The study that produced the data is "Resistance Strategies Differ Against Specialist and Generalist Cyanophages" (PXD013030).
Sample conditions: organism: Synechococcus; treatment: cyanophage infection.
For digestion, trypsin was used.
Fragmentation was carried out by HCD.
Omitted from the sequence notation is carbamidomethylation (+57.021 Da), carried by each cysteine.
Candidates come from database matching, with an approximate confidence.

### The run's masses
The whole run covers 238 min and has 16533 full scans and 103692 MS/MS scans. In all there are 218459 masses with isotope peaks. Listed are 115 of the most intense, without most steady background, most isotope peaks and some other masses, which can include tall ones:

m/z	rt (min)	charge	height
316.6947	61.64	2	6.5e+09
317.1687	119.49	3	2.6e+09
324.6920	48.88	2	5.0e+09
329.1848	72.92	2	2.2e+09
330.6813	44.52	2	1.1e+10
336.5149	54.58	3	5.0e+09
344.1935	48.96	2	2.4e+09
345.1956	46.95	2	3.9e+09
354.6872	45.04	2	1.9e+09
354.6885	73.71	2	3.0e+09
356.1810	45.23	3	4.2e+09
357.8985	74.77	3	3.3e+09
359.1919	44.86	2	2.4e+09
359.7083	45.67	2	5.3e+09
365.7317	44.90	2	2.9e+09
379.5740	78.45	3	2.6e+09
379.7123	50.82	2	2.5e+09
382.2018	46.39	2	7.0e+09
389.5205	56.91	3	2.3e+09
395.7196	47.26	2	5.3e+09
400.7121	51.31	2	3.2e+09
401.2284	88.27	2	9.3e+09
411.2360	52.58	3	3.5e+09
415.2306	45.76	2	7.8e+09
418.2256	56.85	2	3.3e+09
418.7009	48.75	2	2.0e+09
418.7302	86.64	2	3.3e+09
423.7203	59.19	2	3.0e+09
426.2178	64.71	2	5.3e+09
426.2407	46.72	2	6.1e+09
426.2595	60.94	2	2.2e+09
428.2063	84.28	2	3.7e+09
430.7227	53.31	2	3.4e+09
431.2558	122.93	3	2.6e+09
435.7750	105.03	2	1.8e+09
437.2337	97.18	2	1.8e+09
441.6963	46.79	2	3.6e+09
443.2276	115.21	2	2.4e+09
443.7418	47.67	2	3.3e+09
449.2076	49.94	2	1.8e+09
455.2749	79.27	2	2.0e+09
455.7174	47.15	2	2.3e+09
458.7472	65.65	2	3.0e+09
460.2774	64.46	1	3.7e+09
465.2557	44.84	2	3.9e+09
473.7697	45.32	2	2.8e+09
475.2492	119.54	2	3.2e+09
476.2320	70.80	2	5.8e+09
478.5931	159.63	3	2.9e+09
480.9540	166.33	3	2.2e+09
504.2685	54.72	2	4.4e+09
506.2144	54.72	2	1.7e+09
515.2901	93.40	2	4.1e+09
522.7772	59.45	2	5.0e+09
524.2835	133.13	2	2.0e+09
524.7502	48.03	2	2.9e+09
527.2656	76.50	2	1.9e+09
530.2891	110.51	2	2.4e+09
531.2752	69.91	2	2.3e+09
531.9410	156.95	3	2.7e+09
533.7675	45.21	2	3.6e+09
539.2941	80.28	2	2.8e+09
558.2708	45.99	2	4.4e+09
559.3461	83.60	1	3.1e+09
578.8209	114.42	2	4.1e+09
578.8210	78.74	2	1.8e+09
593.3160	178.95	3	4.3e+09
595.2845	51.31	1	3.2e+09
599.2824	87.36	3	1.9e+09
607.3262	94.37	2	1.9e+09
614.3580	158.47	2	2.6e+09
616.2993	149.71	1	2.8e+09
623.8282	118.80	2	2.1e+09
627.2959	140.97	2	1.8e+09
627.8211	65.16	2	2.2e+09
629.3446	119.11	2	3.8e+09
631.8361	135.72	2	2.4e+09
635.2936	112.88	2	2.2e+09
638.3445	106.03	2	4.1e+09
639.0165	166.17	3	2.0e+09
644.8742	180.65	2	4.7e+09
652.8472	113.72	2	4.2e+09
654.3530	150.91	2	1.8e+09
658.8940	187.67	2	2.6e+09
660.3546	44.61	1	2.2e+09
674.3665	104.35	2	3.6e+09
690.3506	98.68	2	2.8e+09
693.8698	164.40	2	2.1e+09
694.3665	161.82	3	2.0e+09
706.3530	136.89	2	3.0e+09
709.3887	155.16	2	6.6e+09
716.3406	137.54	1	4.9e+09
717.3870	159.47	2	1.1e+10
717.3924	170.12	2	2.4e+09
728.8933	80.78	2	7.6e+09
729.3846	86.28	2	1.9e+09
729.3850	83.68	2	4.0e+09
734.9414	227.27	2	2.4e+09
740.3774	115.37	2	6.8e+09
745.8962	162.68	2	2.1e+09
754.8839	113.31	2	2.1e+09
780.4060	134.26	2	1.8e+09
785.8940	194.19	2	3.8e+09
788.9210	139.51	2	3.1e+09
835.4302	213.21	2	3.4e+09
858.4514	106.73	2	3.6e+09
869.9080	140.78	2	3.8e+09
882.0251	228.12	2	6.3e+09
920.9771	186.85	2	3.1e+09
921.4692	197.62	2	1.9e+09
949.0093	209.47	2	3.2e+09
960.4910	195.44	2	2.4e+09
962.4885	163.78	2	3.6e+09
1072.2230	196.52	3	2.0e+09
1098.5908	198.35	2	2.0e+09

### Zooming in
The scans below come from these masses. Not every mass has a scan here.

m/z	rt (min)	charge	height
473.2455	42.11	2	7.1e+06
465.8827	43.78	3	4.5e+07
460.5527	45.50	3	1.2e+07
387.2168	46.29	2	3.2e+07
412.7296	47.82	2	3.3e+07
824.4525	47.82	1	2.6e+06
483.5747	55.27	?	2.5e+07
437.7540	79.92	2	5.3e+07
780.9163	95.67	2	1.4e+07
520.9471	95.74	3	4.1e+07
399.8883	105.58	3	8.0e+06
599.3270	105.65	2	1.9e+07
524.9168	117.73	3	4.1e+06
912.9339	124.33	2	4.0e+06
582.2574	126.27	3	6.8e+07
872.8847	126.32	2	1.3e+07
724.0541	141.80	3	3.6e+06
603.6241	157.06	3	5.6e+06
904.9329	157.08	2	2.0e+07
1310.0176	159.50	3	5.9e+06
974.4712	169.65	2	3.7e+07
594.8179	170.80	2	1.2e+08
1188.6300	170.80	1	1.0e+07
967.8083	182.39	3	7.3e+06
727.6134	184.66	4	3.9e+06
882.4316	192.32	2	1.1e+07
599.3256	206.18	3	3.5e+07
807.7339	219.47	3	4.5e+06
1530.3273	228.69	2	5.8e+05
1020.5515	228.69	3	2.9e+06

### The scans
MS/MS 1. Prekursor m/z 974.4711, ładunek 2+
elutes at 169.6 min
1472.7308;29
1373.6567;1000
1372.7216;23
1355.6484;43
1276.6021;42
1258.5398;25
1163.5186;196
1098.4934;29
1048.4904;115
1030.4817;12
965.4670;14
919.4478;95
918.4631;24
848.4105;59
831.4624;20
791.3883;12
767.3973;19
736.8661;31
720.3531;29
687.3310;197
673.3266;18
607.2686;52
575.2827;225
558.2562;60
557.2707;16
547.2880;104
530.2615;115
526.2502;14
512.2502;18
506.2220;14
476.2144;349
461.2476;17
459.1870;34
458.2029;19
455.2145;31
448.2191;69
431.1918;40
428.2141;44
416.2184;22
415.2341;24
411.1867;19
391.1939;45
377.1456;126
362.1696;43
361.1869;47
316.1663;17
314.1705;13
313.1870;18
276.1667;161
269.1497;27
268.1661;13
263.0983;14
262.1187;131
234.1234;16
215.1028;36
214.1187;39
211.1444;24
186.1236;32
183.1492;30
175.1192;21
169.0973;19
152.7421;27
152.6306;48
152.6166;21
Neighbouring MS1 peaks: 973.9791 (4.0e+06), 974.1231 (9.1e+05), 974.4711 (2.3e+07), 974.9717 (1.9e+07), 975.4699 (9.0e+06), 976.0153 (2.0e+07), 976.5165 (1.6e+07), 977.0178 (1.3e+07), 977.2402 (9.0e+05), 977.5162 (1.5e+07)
Candidate: VDFNVPLN(deam)EAGAITDDTR
Match confidence: 0.99
Other possibilities: -
Assigned peaks: [(175.1192, "y1"), (183.1492, "int(PL-CO)"), (186.1236, "int(NV-CO)"), (211.1444, "int(PL)"), (214.1187, "int(NV)"), (215.1028, "b2"), (234.1234, "int(FN-CO)"), (262.1187, "int(FN)"), (276.1667, "y2"), (313.1870, "int(AGAI)"), (361.1869, "int(FNV)"), (362.1696, "b3"), (377.1456, "int(DFN)"), (391.1939, "y3"), (448.2191, "a4"), (455.2145, "int(PLN(deam)E)"), (458.2029, "b4-H2O"), (459.1870, "b4-NH3"), (476.2144, "b4"), (506.2220, "y4"), (526.2502, "int(PLN(deam)EA)"), (547.2880, "a5"), (557.2707, "b5-H2O"), (558.2562, "b5-NH3"), (575.2827, "b5"), (607.2686, "y5"), (687.3310, "y13 2+"), (720.3531, "y6"), (736.8661, "y14 2+"), (791.3883, "y7"), (848.4105, "y8"), (919.4478, "y9"), (965.4670, "precursor-H2O 2+"), (1030.4817, "y10-H2O"), (1048.4904, "y10"), (1163.5186, "y11"), (1276.6021, "y12"), (1355.6484, "y13-H2O"), (1373.6567, "y13"), (1472.7308, "y14")]

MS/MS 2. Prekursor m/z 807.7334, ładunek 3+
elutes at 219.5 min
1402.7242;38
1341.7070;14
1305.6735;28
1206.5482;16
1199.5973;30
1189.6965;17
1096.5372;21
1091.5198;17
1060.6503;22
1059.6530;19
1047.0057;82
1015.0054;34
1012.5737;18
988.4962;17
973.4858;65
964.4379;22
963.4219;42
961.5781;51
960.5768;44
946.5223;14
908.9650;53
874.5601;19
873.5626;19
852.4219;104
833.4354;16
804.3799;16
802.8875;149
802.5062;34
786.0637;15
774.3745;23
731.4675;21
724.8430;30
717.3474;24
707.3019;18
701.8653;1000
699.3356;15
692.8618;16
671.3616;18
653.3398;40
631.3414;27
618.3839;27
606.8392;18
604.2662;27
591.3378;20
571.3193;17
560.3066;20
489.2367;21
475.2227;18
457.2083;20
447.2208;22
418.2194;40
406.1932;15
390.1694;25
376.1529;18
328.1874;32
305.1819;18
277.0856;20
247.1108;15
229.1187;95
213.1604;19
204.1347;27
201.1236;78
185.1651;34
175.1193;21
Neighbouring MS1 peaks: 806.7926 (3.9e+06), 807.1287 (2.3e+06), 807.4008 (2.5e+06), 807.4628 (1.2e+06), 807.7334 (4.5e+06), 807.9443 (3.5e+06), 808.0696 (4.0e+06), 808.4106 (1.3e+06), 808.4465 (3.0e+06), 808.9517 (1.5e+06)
Candidate: DLVM(ox)ELVGVELDKGAQSSDWGR selected as M+1
Match confidence: 0.99
Other possibilities: -
Assigned peaks: [(175.1193, "y1"), (201.1236, "a2"), (229.1187, "b2"), (328.1874, "b3"), (376.1529, "int(VM(ox)E)"), (390.1694, "int(M(ox)EL)"), (418.2194, "y3"), (457.2083, "b4-H2O"), (475.2227, "b4"), (489.2367, "int(LVM(ox)E)"), (604.2662, "b5"), (699.3356, "b6-H2O"), (717.3474, "b6"), (724.8430, "y13 2+"), (774.3745, "y14 2+"), (786.0637, "precursor-CH4SO 3+"), (802.8875, "y15 2+"), (852.4219, "y16 2+"), (908.9650, "y17 2+"), (963.4219, "y9"), (973.4858, "y18 2+"), (1015.0054, "y19-CH4SO 2+"), (1047.0057, "y19 2+"), (1091.5198, "y10"), (1096.5372, "y20 2+"), (1206.5482, "y11")]

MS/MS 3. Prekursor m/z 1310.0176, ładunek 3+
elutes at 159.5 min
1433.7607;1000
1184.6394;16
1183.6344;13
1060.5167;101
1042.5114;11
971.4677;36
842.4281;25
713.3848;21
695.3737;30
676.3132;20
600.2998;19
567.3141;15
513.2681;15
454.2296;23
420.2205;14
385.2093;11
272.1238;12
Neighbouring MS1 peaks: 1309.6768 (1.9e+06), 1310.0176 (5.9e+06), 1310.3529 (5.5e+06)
Candidate: unassigned

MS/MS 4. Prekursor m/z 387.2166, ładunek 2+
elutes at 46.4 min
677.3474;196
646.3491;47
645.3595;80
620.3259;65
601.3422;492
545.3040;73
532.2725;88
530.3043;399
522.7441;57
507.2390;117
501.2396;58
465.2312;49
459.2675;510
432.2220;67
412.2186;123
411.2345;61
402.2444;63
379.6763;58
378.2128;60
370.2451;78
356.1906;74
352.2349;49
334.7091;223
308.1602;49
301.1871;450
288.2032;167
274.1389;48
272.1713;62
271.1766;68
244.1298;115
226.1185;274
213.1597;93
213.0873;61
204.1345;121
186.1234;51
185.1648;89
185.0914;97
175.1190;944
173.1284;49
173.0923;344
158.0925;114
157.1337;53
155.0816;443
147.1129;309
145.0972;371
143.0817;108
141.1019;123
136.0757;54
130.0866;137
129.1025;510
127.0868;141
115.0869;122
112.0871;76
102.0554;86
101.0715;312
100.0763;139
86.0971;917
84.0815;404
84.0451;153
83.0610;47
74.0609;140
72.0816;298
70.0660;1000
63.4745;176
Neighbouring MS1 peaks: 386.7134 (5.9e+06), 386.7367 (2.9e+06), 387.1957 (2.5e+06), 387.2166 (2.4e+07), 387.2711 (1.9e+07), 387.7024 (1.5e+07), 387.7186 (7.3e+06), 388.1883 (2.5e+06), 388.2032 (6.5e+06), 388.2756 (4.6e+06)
Candidate: ATAAGGGIR
Match confidence: 0.99
Other possibilities: -
Assigned peaks: [(74.0609, "Imm-T"), (86.0971, "Imm-L/I"), (112.0871, "Imm-R-NH3"), (115.0869, "int(AA-CO)"), (143.0817, "int(AA)"), (145.0972, "a2"), (155.0816, "b2-H2O"), (158.0925, "y1-NH3"), (173.0923, "b2"), (175.1190, "y1"), (226.1185, "b3-H2O"), (244.1298, "b3"), (271.1766, "y2-NH3"), (288.2032, "y2"), (378.2128, "precursor-H2O 2+"), (402.2444, "y4"), (459.2675, "y5"), (530.3043, "y6"), (601.3422, "y7")]

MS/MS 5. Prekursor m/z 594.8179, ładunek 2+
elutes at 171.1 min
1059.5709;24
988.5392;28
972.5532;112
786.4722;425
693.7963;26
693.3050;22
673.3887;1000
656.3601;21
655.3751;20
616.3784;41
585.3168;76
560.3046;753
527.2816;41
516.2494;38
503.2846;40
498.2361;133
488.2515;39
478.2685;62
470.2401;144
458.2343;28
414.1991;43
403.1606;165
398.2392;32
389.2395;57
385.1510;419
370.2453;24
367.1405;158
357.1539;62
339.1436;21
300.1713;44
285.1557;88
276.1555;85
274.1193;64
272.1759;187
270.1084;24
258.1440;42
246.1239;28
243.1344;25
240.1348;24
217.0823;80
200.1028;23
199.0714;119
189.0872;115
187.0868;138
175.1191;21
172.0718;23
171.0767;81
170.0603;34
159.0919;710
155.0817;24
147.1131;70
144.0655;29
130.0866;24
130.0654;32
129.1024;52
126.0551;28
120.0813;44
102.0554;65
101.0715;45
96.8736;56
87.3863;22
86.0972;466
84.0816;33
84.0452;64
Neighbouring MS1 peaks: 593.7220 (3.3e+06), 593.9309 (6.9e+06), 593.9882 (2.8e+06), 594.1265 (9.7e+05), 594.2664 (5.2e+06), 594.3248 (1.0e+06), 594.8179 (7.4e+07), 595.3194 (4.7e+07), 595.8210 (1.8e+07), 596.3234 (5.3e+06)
Candidate: ESWILGNLEK
Match confidence: 0.99
Other possibilities: -
Assigned peaks: [(84.0452, "Imm-E-H2O"), (84.0816, "Imm-K-NH3"), (86.0972, "Imm-L/I"), (102.0554, "a1"), (129.1024, "y1-H2O"), (130.0866, "y1-NH3"), (147.1131, "y1"), (159.0919, "Imm-W"), (172.0718, "int(GN)"), (189.0872, "a2"), (199.0714, "b2-H2O"), (217.0823, "b2"), (243.1344, "int(LE)"), (246.1239, "int(SW-CO)"), (258.1440, "y2-H2O"), (272.1759, "int(WI-CO)"), (274.1193, "int(SW)"), (276.1555, "y2"), (285.1557, "int(LGN)"), (300.1713, "int(WI)"), (385.1510, "b3-H2O"), (389.2395, "y3"), (398.2392, "int(ILGN)"), (403.1606, "b3"), (414.1991, "int(GNLE)"), (478.2685, "y8-NH3 2+"), (488.2515, "a4"), (498.2361, "b4-H2O"), (503.2846, "y4"), (516.2494, "b4"), (560.3046, "y5"), (655.3751, "y6-H2O"), (656.3601, "y6-NH3"), (673.3887, "y6"), (786.4722, "y7"), (972.5532, "y8")]

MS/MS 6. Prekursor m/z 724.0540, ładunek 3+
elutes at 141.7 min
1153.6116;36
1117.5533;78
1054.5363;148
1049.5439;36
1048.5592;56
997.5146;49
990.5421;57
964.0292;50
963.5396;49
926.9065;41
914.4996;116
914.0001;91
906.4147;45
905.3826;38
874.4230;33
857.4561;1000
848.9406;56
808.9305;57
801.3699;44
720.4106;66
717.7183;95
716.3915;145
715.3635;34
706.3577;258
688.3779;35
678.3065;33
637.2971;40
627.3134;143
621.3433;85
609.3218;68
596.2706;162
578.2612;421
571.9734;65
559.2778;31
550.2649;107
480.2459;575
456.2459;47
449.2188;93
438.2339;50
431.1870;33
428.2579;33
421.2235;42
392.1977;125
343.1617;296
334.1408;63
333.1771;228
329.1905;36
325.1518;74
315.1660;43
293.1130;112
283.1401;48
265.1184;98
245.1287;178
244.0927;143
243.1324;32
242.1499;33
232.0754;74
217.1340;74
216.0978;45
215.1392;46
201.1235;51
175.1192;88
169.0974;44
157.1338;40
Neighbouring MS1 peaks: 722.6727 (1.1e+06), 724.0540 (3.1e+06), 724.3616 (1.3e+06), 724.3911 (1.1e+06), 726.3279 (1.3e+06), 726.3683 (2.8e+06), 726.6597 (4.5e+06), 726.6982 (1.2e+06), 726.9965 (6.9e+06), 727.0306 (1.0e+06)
Candidate: QDVIPGQPTQLSFTATRPGR selected as M+1
Match confidence: 0.90
Other possibilities: -
Assigned peaks: [(175.1192, "y1"), (216.0978, "a2"), (244.0927, "b2"), (283.1401, "int(PGQ)"), (315.1660, "a3"), (325.1518, "b3-H2O"), (329.1905, "y3"), (343.1617, "b3"), (438.2339, "b4-H2O"), (456.2459, "b4"), (716.3915, "y13 2+"), (717.7183, "precursor-H2O 3+"), (808.9305, "y15 2+"), (848.9406, "y16-NH3 2+"), (857.4561, "y16 2+"), (914.0001, "y17 2+"), (914.4996, "y17 2+ isotope"), (963.5396, "y18 2+")]

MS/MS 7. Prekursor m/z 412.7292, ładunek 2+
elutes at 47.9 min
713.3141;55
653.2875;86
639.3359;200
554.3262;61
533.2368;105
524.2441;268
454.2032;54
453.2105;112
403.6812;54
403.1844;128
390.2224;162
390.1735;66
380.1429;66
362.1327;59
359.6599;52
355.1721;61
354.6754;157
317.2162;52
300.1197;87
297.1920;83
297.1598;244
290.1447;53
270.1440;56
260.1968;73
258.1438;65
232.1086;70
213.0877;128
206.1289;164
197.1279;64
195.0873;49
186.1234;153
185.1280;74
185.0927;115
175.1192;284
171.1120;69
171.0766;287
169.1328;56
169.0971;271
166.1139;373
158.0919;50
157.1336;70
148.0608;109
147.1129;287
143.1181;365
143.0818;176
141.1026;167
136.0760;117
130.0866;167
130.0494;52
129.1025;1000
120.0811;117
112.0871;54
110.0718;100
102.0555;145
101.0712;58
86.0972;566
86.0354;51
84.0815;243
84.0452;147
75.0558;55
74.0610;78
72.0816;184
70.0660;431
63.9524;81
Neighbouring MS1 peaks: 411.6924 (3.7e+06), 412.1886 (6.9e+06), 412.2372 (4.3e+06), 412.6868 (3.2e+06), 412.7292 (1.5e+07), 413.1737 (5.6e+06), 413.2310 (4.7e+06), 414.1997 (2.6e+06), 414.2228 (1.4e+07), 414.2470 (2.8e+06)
Candidate: GKDTYLK
Match confidence: 0.90
Other possibilities: -
Assigned peaks: [(74.0610, "Imm-T"), (84.0815, "Imm-K-NH3"), (86.0972, "Imm-L/I"), (129.1025, "y1-H2O"), (130.0866, "y1-NH3"), (136.0760, "Imm-Y"), (147.1129, "y1"), (169.0971, "b2-NH3"), (186.1234, "b2"), (260.1968, "y2"), (639.3359, "y5")]

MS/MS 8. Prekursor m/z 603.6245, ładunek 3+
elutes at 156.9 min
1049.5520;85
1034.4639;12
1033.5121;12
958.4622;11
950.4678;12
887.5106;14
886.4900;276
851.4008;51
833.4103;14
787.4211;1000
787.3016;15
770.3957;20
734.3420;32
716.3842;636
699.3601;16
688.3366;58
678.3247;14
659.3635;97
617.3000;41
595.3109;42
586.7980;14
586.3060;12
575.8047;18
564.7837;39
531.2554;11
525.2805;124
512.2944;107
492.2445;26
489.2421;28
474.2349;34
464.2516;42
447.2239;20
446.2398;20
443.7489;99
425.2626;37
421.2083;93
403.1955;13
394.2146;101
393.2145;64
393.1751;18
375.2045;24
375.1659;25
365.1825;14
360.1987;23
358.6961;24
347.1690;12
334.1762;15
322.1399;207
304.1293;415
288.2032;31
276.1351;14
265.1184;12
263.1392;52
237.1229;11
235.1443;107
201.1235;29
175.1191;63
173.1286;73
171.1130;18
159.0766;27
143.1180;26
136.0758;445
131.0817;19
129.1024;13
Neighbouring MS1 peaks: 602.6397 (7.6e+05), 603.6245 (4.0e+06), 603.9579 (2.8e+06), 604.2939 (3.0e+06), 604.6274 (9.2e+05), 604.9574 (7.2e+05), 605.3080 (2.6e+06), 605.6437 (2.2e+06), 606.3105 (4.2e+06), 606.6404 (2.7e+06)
Candidate: SLEQWSQVYAQEANR
Match confidence: 0.99
Other possibilities: -
Assigned peaks: [(136.0758, "Imm-Y"), (173.1286, "a2"), (175.1191, "y1"), (201.1235, "b2"), (360.1987, "y3"), (489.2421, "y4"), (531.2554, "y9-NH3 2+"), (617.3000, "y5"), (688.3366, "y6"), (851.4008, "y7"), (950.4678, "y8"), (958.4622, "b8")]

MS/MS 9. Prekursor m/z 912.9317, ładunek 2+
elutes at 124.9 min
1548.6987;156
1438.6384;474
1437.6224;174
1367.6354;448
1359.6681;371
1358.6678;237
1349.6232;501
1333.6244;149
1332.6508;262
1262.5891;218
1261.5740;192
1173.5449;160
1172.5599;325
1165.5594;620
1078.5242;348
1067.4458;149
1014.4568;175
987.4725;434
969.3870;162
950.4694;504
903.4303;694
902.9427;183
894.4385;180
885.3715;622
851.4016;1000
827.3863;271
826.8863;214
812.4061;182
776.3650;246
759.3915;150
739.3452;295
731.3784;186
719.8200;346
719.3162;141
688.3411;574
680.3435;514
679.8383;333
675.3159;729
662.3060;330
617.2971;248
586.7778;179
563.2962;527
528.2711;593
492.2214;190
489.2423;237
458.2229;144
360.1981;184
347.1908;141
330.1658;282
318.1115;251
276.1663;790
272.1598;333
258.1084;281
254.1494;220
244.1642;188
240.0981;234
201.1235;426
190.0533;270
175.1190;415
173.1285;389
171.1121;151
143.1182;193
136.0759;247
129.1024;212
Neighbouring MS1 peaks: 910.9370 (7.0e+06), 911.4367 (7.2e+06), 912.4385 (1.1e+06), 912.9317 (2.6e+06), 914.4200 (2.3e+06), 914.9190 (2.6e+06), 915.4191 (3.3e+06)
Compared with scan 8, this peptide measures about 16.00 Da heavier. Recurring here: that scan's b2, y1, y3, y4, y5, y6, y7 and y8.
Candidate: SLEQW(ox)SQVYAQEANR
Match confidence: 0.90
Other possibilities: -
Assigned peaks: [(136.0759, "Imm-Y"), (173.1285, "a2"), (175.1190, "y1"), (201.1235, "b2"), (330.1658, "b3"), (360.1981, "y3"), (458.2229, "b4"), (489.2423, "y4"), (617.2971, "y5"), (675.3159, "y11-H2O 2+"), (688.3411, "y6"), (739.3452, "y12-H2O 2+"), (851.4016, "y7"), (950.4694, "y8"), (1078.5242, "y9"), (1165.5594, "y10"), (1349.6232, "y11-H2O"), (1367.6354, "y11")]

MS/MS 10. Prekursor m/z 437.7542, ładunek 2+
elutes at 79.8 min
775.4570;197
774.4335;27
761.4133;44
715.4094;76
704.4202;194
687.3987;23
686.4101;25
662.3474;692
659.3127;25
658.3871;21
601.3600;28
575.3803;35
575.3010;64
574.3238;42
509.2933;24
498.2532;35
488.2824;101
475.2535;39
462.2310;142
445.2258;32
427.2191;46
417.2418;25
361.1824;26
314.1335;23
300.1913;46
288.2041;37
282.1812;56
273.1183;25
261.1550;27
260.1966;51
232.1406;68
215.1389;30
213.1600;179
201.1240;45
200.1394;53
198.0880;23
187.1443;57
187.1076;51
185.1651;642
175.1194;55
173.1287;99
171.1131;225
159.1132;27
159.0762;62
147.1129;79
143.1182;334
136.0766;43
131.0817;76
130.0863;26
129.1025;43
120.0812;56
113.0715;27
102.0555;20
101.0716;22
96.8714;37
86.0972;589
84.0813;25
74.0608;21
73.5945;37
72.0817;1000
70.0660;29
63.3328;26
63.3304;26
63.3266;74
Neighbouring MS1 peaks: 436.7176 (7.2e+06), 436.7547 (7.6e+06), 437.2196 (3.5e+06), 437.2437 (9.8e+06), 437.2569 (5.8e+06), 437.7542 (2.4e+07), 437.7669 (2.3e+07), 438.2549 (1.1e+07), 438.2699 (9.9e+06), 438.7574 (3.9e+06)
Candidate: LVSITEGR
Match confidence: 0.99
Other possibilities: -
Assigned peaks: [(72.0817, "Imm-V"), (74.0608, "Imm-T"), (86.0972, "Imm-L/I"), (102.0555, "Imm-E"), (159.1132, "int(VS-CO)"), (173.1287, "int(SI-CO)"), (175.1194, "y1"), (185.1651, "a2"), (187.1076, "int(VS)"), (187.1443, "int(IT-CO)"), (201.1240, "int(SI)"), (213.1600, "b2"), (215.1389, "int(IT)"), (232.1406, "y2"), (282.1812, "b3-H2O"), (300.1913, "b3"), (361.1824, "y3"), (462.2310, "y4"), (662.3474, "y6"), (761.4133, "y7")]

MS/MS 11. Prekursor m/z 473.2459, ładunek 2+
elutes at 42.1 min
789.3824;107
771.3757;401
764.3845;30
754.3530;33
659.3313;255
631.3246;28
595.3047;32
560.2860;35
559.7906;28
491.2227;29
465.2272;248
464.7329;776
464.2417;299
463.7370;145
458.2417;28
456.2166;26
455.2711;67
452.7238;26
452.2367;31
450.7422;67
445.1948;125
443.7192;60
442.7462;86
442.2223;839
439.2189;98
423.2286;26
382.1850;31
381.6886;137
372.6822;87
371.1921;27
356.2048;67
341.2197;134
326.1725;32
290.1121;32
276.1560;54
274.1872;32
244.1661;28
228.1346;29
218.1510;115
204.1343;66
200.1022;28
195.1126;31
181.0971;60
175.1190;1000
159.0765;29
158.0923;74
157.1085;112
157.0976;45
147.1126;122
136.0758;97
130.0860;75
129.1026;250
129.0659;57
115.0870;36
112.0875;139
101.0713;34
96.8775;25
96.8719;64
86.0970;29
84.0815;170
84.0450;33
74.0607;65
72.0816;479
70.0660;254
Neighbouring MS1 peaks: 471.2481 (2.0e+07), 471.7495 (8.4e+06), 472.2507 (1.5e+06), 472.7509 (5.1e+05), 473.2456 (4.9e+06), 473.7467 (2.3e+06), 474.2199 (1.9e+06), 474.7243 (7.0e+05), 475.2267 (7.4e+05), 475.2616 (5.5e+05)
Candidate: RAQVGSGDR
Match confidence: 0.95
Other possibilities: -
Assigned peaks: [(72.0816, "Imm-V"), (84.0450, "Imm-Q-NH3"), (101.0713, "Imm-Q"), (112.0875, "Imm-R-NH3"), (129.1026, "int(VG-CO)"), (157.0976, "int(VG)"), (157.1085, "y1-H2O"), (158.0923, "y1-NH3"), (175.1190, "y1"), (200.1022, "int(AQ)"), (228.1346, "int(QV)"), (356.2048, "b3"), (455.2711, "b4"), (464.2417, "precursor-H2O 2+"), (464.7329, "precursor-NH3 2+"), (491.2227, "y5"), (754.3530, "b8-NH3"), (771.3757, "b8"), (789.3824, "y8")]

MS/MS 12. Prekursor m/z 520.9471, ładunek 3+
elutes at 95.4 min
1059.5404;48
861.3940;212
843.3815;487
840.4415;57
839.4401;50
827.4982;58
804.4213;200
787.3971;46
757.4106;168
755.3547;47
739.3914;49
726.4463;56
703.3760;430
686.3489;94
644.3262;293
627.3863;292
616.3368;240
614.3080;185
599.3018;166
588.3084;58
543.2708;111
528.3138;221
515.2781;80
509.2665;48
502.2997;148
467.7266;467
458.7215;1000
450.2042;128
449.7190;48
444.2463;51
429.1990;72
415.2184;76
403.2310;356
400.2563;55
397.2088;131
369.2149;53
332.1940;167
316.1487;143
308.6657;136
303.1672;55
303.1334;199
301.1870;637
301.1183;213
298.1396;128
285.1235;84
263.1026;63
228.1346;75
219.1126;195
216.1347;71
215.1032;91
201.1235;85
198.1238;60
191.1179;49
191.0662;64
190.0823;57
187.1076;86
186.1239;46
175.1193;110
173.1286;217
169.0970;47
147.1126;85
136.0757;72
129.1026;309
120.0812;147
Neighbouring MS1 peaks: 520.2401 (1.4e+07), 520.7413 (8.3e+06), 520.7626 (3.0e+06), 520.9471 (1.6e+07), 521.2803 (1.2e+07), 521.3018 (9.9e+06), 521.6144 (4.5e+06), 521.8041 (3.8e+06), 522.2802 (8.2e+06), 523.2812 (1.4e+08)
Candidate: SKLDAELTSNVAGQK
Match confidence: 0.99
Other possibilities: -
Assigned peaks: [(129.1026, "y1-H2O"), (147.1126, "y1"), (198.1238, "b2-H2O"), (216.1347, "b2"), (228.1346, "int(VAG)"), (332.1940, "y3"), (403.2310, "y4"), (415.2184, "int(AELT)"), (429.1990, "int(LDAE)"), (444.2463, "b4"), (502.2997, "y5"), (515.2781, "b5"), (616.3368, "y6"), (644.3262, "b6"), (686.3489, "y7-NH3"), (703.3760, "y7"), (757.4106, "b7"), (787.3971, "y8-NH3"), (804.4213, "y8"), (840.4415, "b8-H2O"), (1059.5404, "b10")]

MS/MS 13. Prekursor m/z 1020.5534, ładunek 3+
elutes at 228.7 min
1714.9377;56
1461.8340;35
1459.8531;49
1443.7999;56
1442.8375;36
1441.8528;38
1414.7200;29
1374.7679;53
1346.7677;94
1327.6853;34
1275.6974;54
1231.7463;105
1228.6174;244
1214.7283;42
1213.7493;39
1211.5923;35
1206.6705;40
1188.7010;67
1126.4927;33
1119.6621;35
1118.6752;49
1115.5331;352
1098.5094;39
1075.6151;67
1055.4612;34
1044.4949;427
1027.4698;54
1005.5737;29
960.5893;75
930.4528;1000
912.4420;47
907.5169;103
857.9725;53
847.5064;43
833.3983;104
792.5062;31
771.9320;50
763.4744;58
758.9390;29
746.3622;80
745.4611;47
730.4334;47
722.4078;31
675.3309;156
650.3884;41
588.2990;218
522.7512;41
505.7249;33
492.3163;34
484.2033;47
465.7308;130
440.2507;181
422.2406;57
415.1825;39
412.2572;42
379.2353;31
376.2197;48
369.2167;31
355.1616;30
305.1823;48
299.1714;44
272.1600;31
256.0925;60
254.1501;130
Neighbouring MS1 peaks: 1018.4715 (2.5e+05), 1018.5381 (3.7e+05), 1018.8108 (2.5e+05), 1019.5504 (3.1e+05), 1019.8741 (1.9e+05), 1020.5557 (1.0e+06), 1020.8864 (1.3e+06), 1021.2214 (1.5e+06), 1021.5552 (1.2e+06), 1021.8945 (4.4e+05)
Candidate: GTLPAPLLNQLIDLGESVLANPSASPDASAK
Match confidence: 0.99
Other possibilities: -
Assigned peaks: [(254.1501, "b3-H2O"), (272.1600, "b3"), (299.1714, "int(LAN)"), (305.1823, "y3"), (369.2167, "b4"), (376.2197, "y4"), (379.2353, "int(LPAP)"), (412.2572, "a5"), (415.1825, "int(DLGE)"), (422.2406, "b5-H2O"), (440.2507, "b5"), (465.7308, "y10 2+"), (492.3163, "int(PAPLL)"), (522.7512, "y11 2+"), (588.2990, "y6"), (650.3884, "b7"), (675.3309, "y7"), (745.4611, "b8-H2O"), (746.3622, "y8"), (763.4744, "b8"), (833.3983, "y9"), (912.4420, "y10-H2O"), (930.4528, "y10"), (1005.5737, "b10"), (1027.4698, "y11-NH3"), (1044.4949, "y11"), (1098.5094, "y12-NH3"), (1115.5331, "y12"), (1211.5923, "y13-NH3"), (1228.6174, "y13"), (1231.7463, "b12"), (1327.6853, "y14"), (1346.7677, "b13"), (1414.7200, "y15"), (1441.8528, "b14-H2O"), (1442.8375, "b14-NH3"), (1459.8531, "b14"), (1714.9377, "b17-H2O")]

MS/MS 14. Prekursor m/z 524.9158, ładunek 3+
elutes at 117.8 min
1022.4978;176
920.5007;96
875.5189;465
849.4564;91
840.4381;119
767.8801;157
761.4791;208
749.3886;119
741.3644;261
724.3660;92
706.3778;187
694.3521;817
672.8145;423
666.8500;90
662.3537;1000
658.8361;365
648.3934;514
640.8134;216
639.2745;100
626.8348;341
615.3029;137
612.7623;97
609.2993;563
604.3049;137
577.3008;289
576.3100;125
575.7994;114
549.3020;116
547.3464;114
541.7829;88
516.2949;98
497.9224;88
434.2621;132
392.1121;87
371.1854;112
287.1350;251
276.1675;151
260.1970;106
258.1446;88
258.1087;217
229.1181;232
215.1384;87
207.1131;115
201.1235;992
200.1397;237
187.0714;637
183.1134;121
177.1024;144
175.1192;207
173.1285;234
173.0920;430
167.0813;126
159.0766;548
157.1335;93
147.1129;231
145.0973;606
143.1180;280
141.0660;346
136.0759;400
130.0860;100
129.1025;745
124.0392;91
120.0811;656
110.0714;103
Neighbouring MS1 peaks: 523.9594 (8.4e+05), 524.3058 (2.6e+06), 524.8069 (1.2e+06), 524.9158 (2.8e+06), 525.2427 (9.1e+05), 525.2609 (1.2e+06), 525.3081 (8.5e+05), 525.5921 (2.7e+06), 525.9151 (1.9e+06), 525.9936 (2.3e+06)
Candidate: DLDM(ox)ELVHAQETR
Match confidence: 0.99
Other possibilities: -
Assigned peaks: [(110.0714, "Imm-H"), (175.1192, "y1"), (201.1235, "a2"), (229.1181, "b2"), (276.1675, "y2"), (371.1854, "y6 2+"), (541.7829, "y9 2+"), (604.3049, "y5"), (615.3029, "y10 2+"), (640.8134, "y11-CH4SO 2+"), (672.8145, "y11 2+"), (741.3644, "y6"), (840.4381, "y7")]
Probably co-isolated: TANITLSVTK, charge 2, m/z 524.31; its peaks: y1 147.1129, b2 173.0920, b3 287.1350, y4 434.2621, y5 547.3464, y6 648.3934, y7 761.4791, y8 875.5189

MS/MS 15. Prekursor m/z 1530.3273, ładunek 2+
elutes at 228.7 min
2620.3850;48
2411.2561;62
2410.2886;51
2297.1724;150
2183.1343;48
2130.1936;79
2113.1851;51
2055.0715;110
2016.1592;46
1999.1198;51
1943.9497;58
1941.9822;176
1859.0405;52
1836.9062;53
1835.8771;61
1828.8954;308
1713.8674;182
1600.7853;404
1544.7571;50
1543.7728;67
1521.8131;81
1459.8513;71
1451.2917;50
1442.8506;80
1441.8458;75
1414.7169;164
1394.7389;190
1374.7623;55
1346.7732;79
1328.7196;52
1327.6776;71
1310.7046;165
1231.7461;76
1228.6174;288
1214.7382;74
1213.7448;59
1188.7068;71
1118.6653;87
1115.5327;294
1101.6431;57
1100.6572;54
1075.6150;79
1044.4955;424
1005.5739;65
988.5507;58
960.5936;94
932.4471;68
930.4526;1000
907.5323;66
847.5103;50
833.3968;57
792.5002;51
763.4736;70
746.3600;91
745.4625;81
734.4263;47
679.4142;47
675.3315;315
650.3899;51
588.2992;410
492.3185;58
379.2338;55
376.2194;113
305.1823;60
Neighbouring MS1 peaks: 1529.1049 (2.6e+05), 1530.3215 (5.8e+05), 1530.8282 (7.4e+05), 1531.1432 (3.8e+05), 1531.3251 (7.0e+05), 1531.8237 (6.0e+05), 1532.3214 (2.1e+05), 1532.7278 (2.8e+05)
The same neutral mass as scan 13, in a different charge state and at about the same time. Recurring here: that scan's y8, y9, y10, y11, y12, y13, y14 and y15.
Candidate: GTLPAPLLNQLIDLGESVLANPSASPDASAK
Match confidence: 0.99
Other possibilities: -
Assigned peaks: [(305.1823, "y3"), (376.2194, "y4"), (379.2338, "int(LPAP)"), (492.3185, "int(PAPLL)"), (588.2992, "y6"), (650.3899, "b7"), (675.3315, "y7"), (679.4142, "int(PLLNQL)"), (745.4625, "b8-H2O"), (746.3600, "y8"), (763.4736, "b8"), (833.3968, "y9"), (930.4526, "y10"), (988.5507, "b10-NH3"), (1005.5739, "b10"), (1044.4955, "y11"), (1100.6572, "b11-H2O"), (1101.6431, "b11-NH3"), (1115.5327, "y12"), (1118.6653, "b11"), (1213.7448, "b12-H2O"), (1214.7382, "b12-H2O isotope"), (1228.6174, "y13"), (1231.7461, "b12"), (1310.7046, "y26 2+"), (1327.6776, "y14"), (1346.7732, "b13"), (1394.7389, "y28 2+"), (1414.7169, "y15"), (1441.8458, "b14-H2O"), (1442.8506, "b14-H2O isotope"), (1451.2917, "y29 2+"), (1459.8513, "b14"), (1521.8131, "precursor-NH3 2+"), (1543.7728, "y16"), (1600.7853, "y17"), (1713.8674, "y18"), (1828.8954, "y19"), (1941.9822, "y20"), (1999.1198, "b20-NH3"), (2016.1592, "b20"), (2055.0715, "y21"), (2130.1936, "b21"), (2183.1343, "y22"), (2297.1724, "y23"), (2620.3850, "y26")]

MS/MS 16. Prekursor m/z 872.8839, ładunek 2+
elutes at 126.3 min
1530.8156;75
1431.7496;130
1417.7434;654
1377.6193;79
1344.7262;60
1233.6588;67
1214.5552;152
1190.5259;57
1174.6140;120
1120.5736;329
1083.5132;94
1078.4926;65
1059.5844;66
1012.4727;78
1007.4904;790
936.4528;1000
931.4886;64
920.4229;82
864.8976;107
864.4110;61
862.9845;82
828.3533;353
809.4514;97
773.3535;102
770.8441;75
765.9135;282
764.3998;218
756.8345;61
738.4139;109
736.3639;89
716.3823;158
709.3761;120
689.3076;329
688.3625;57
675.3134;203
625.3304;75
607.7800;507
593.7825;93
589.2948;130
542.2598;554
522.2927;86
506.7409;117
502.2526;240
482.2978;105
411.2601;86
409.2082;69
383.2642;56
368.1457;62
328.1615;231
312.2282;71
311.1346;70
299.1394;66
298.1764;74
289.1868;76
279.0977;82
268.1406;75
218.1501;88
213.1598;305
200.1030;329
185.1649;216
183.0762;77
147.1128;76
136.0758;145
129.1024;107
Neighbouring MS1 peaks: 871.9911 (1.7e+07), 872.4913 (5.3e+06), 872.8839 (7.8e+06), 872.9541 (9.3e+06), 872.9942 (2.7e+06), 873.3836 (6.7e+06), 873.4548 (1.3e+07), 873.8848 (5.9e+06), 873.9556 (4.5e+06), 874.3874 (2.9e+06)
Candidate: (pyro)-QRPHPHEFAMYYDA
Match confidence: 0.99
Other possibilities: -
Assigned peaks: [(136.0758, "Imm-Y"), (268.1406, "b2"), (368.1457, "y3"), (502.2526, "b4"), (506.7409, "b8 2+"), (542.2598, "b9 2+"), (607.7800, "b10 2+"), (689.3076, "b11 2+"), (736.3639, "b6"), (770.8441, "b12 2+"), (828.3533, "b13 2+"), (1012.4727, "b8"), (1083.5132, "b9"), (1214.5552, "b10"), (1377.6193, "b11")]
Probably co-isolated: VIVSGIDKELVGNEAAK, charge 2, m/z 871.49; its peaks: y1 147.1128, b2 213.1598, y2 218.1501, y3 289.1868, b3 312.2282, y6 589.2948, y7 688.3625

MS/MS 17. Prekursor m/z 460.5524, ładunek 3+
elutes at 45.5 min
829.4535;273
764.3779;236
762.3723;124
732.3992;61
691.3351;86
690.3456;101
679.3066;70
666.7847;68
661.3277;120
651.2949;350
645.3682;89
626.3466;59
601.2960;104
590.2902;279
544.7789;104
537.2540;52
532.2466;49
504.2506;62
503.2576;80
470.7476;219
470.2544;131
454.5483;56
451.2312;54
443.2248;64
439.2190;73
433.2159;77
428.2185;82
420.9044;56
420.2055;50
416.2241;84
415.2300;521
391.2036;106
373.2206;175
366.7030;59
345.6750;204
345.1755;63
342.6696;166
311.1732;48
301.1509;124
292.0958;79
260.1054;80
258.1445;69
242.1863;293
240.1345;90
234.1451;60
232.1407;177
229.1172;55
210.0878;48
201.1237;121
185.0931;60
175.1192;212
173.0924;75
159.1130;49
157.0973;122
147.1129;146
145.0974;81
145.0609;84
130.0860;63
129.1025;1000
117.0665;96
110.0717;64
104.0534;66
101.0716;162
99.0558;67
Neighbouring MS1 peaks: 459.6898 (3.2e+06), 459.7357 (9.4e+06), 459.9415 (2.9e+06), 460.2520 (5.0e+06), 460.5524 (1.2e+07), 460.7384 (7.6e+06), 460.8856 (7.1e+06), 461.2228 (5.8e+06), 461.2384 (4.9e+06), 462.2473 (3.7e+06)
Candidate: GSM(ox)MQPSSGKPTR
Match confidence: 0.95
Other possibilities: -
Assigned peaks: [(101.0716, "Imm-Q"), (104.0534, "Imm-M"), (117.0665, "a2"), (145.0609, "b2"), (175.1192, "y1"), (292.0958, "b3"), (366.7030, "y7 2+"), (373.2206, "y3"), (415.2300, "y8 2+"), (439.2190, "precursor-CH4SO 3+"), (454.5483, "precursor-H2O 3+"), (470.2544, "y9-H2O 2+"), (470.7476, "y9-NH3 2+"), (544.7789, "y10 2+"), (645.3682, "y6"), (732.3992, "y7"), (829.4535, "y8")]

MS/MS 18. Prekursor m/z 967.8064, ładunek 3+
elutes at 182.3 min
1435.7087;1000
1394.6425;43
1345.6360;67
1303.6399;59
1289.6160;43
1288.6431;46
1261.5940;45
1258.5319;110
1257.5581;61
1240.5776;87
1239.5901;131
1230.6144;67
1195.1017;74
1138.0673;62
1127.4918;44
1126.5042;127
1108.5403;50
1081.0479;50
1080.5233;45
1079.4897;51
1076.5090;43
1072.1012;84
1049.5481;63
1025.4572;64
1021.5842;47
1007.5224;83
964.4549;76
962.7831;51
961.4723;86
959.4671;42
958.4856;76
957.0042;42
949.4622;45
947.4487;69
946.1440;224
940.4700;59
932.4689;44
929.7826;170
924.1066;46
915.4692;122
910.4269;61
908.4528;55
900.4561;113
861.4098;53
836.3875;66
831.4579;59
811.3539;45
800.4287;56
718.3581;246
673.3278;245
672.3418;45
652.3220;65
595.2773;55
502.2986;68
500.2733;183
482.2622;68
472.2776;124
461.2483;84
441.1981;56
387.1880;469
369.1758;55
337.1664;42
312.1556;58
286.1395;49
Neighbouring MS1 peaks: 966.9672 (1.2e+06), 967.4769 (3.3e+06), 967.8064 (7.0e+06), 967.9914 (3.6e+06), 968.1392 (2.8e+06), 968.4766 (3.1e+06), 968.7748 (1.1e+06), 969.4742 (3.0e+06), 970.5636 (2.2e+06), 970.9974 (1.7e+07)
Candidate: LPDDANNM(ox)TIAEAIEAERVEAEAGNLK selected as M+1
Match confidence: 0.90
Other possibilities: -
Assigned peaks: [(441.1981, "b4"), (502.2986, "y5"), (800.4287, "y15 2+"), (900.4561, "y17 2+"), (929.7826, "y26 3+"), (946.1440, "precursor-CH4SO 3+"), (957.0042, "y18 2+"), (961.4723, "precursor-H2O 3+"), (1007.5224, "y19 2+"), (1081.0479, "y20 2+"), (1138.0673, "y21 2+"), (1195.1017, "y22 2+"), (1230.6144, "y23 2+"), (1345.6360, "y25 2+")]

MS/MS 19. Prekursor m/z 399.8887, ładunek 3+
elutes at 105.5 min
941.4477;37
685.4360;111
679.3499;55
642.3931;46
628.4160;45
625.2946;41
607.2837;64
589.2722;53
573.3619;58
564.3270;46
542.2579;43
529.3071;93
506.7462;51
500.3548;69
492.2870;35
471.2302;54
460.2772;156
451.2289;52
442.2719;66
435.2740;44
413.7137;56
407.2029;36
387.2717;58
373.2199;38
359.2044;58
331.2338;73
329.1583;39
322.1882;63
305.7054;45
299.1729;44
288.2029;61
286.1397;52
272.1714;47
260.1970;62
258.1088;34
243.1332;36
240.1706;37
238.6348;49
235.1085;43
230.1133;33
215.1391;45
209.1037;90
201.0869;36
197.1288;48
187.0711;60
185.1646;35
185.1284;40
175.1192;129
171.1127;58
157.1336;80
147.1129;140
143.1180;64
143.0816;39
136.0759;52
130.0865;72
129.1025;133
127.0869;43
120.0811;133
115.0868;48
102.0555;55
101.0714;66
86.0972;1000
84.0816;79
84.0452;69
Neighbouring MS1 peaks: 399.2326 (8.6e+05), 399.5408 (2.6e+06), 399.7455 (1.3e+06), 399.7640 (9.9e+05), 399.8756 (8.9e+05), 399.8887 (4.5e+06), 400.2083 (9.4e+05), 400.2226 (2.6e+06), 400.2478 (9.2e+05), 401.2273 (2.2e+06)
Candidate: AHLESSLEALK
Match confidence: 0.99
Other possibilities: -
Assigned peaks: [(84.0452, "Imm-E-H2O"), (84.0816, "Imm-K-NH3"), (86.0972, "Imm-L/I"), (102.0555, "Imm-E"), (129.1025, "y1-H2O"), (130.0865, "y1-NH3"), (147.1129, "y1"), (157.1336, "int(AL-CO)"), (185.1284, "int(AL)"), (201.0869, "int(EA)"), (209.1037, "b2"), (215.1391, "int(LE-CO)"), (243.1332, "int(LE)"), (260.1970, "y2"), (322.1882, "b3"), (331.2338, "y3"), (451.2289, "b4"), (460.2772, "y4"), (573.3619, "y5"), (607.2837, "b6-H2O"), (625.2946, "b6")]

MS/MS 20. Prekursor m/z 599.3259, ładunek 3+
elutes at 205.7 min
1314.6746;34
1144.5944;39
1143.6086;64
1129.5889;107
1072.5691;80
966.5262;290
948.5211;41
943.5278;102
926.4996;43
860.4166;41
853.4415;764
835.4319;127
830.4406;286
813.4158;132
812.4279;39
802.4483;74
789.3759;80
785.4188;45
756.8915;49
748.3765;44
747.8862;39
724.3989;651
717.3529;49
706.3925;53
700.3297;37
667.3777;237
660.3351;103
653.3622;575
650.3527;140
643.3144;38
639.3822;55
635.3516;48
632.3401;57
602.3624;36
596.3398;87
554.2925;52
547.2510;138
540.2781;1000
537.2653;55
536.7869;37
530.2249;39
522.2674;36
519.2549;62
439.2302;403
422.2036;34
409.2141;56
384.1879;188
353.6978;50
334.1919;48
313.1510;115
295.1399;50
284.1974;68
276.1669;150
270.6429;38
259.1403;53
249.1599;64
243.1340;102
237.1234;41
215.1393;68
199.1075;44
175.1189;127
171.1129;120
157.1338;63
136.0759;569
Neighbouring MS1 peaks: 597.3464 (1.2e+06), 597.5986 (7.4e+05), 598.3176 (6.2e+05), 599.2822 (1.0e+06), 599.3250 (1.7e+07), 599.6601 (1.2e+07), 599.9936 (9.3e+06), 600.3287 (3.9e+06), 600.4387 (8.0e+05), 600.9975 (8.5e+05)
Candidate: LGLPTNAYIEALTYTR
Match confidence: 0.99
Other possibilities: -
Assigned peaks: [(136.0759, "Imm-Y"), (171.1129, "b2"), (175.1189, "y1"), (199.1075, "int(PT)"), (215.1393, "int(LT)"), (243.1340, "int(IE)"), (259.1403, "y2-NH3"), (270.6429, "y4 2+"), (276.1669, "y2"), (284.1974, "b3"), (295.1399, "int(PTN-H2O)"), (313.1510, "int(PTN)"), (353.6978, "y6-H2O 2+"), (384.1879, "int(PTNA)"), (422.2036, "y3-NH3"), (439.2302, "y3"), (522.2674, "y4-H2O"), (540.2781, "y4"), (547.2510, "int(PTNAY)"), (596.3398, "b6"), (635.3516, "y5-H2O"), (639.3822, "a7"), (650.3527, "b7-NH3"), (653.3622, "y5"), (660.3351, "int(PTNAYI)"), (667.3777, "b7"), (706.3925, "y6-H2O"), (724.3989, "y6"), (747.8862, "y13-H2O 2+"), (748.3765, "y13-NH3 2+"), (756.8915, "y13 2+"), (802.4483, "a8"), (812.4279, "b8-H2O"), (830.4406, "b8"), (835.4319, "y7-H2O"), (853.4415, "y7"), (926.4996, "b9-NH3"), (943.5278, "b9"), (948.5211, "y8-H2O"), (966.5262, "y8"), (1072.5691, "b10"), (1129.5889, "y9"), (1143.6086, "b11"), (1314.6746, "y11")]

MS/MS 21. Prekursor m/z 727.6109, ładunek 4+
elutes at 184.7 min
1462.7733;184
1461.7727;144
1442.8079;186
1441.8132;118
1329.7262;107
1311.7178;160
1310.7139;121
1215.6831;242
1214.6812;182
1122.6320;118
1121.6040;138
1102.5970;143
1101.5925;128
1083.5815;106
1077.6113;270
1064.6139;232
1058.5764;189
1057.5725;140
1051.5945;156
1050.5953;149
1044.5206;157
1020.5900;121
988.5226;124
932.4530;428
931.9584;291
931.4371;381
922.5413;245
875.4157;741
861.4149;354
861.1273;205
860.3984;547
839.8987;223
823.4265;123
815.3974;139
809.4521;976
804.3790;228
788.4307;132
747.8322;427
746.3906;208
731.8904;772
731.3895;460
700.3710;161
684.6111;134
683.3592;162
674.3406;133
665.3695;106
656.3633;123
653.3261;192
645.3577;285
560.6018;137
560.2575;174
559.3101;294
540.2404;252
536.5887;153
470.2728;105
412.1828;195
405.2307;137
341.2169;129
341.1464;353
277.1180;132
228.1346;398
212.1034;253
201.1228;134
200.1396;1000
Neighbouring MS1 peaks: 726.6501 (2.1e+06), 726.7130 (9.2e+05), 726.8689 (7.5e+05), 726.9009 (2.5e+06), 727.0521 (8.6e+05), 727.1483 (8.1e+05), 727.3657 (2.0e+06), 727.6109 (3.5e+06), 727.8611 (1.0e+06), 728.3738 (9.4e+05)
Candidate: HLASM(ox)ESRPDPEQIAALLAGEDPDSLK selected as M+1
Match confidence: 0.85
Other possibilities: -
Assigned peaks: [(536.5887, "b14 3+"), (559.3101, "y5"), (674.3406, "y6"), (747.8322, "b13 2+"), (804.3790, "b14 2+"), (839.8987, "b15 2+"), (860.3984, "y8"), (875.4157, "b16 2+"), (931.4371, "y9"), (931.9584, "b17 2+"), (932.4530, "b17 2+ isotope"), (1044.5206, "y10")]

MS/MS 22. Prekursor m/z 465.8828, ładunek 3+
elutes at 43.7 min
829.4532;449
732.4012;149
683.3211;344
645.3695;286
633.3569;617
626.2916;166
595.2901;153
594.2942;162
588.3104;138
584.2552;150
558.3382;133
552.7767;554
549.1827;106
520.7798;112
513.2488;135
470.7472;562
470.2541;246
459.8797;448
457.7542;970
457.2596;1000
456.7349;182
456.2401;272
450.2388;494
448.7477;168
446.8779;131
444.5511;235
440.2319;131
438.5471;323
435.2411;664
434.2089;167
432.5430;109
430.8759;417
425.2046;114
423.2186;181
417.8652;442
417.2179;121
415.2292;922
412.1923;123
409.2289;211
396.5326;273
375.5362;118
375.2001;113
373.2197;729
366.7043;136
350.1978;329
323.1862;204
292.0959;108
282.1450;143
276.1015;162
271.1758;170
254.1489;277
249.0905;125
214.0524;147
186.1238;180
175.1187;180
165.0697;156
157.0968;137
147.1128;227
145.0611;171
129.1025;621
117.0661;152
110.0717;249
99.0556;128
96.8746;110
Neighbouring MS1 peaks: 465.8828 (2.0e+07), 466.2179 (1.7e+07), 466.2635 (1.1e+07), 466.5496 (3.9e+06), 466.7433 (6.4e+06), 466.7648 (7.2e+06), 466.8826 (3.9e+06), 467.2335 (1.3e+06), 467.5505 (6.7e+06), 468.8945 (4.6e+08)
Against scan 17, the neutral mass is about 15.99 Da heavier. The peaks in common include that scan's b3, y1, y3, y6, y7, y7 2+, y8 and y8 2+. Shifted by that mass, divided by the ion's charge: scan 17's y10 2+ to 552.7767.
Candidate: GSM(ox)M(ox)QPSSGKPTR
Match confidence: 0.99
Other possibilities: -
Assigned peaks: [(117.0661, "a2"), (145.0611, "b2"), (175.1187, "y1"), (292.0959, "b3"), (323.1862, "y6 2+"), (366.7043, "y7 2+"), (373.2197, "y3"), (415.2292, "y8 2+"), (417.8652, "y11 3+"), (444.5511, "precursor-CH4SO 3+"), (446.8779, "y12 3+"), (459.8797, "precursor-H2O 3+"), (470.2541, "y9-H2O 2+"), (470.7472, "y9-NH3 2+"), (520.7798, "y10-CH4SO 2+"), (549.1827, "b5-H2O"), (552.7767, "y10 2+"), (558.3382, "y5"), (594.2942, "y11-CH4SO 2+"), (626.2916, "y11 2+"), (645.3695, "y6"), (732.4012, "y7"), (829.4532, "y8")]

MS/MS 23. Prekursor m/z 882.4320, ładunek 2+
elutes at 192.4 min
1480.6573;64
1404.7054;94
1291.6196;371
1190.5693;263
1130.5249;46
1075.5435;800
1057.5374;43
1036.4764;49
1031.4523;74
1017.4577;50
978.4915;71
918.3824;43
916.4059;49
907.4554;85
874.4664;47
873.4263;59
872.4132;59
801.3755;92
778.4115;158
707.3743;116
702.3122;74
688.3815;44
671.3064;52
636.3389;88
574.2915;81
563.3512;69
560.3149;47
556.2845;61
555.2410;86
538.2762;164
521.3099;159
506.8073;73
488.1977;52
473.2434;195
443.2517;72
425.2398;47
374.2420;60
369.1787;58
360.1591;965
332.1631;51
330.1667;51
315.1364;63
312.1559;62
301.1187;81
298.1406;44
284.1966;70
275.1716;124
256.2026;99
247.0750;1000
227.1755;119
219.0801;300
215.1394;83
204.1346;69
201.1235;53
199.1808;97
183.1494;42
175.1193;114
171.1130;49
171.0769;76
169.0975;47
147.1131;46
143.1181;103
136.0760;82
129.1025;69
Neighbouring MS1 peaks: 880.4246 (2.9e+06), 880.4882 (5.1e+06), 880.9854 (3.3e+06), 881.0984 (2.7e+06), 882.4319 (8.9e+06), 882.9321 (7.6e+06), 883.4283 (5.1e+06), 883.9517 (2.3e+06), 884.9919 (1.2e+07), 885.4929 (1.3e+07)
Candidate: no confident match

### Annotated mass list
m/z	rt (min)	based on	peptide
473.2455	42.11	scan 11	RAQVGSGDR
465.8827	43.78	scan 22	GSM(ox)M(ox)QPSSGKPTR
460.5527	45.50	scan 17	GSM(ox)MQPSSGKPTR
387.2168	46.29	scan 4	ATAAGGGIR
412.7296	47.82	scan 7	GKDTYLK
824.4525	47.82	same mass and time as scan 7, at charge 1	GKDTYLK
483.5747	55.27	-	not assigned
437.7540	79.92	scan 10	LVSITEGR
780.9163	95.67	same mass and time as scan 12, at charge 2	SKLDAELTSNVAGQK
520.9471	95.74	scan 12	SKLDAELTSNVAGQK
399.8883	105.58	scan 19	AHLESSLEALK
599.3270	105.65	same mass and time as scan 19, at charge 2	AHLESSLEALK
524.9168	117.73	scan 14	DLDM(ox)ELVHAQETR
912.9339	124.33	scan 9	SLEQW(ox)SQVYAQEANR
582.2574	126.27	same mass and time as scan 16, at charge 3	(pyro)-QRPHPHEFAMYYDA
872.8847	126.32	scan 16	(pyro)-QRPHPHEFAMYYDA
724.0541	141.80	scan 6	QDVIPGQPTQLSFTATRPGR selected as M+1
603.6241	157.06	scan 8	SLEQWSQVYAQEANR
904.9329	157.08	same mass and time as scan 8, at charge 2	SLEQWSQVYAQEANR
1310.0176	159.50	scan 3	not assigned
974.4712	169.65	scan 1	VDFNVPLN(deam)EAGAITDDTR
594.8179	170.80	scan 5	ESWILGNLEK
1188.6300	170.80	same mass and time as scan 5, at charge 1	ESWILGNLEK
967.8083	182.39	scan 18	LPDDANNM(ox)TIAEAIEAERVEAEAGNLK selected as M+1
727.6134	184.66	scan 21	HLASM(ox)ESRPDPEQIAALLAGEDPDSLK selected as M+1
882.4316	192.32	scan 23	not assigned
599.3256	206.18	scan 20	LGLPTNAYIEALTYTR
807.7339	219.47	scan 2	DLVM(ox)ELVGVELDKGAQSSDWGR selected as M+1
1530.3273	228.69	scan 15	GTLPAPLLNQLIDLGESVLANPSASPDASAK
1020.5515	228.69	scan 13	GTLPAPLLNQLIDLGESVLANPSASPDASAK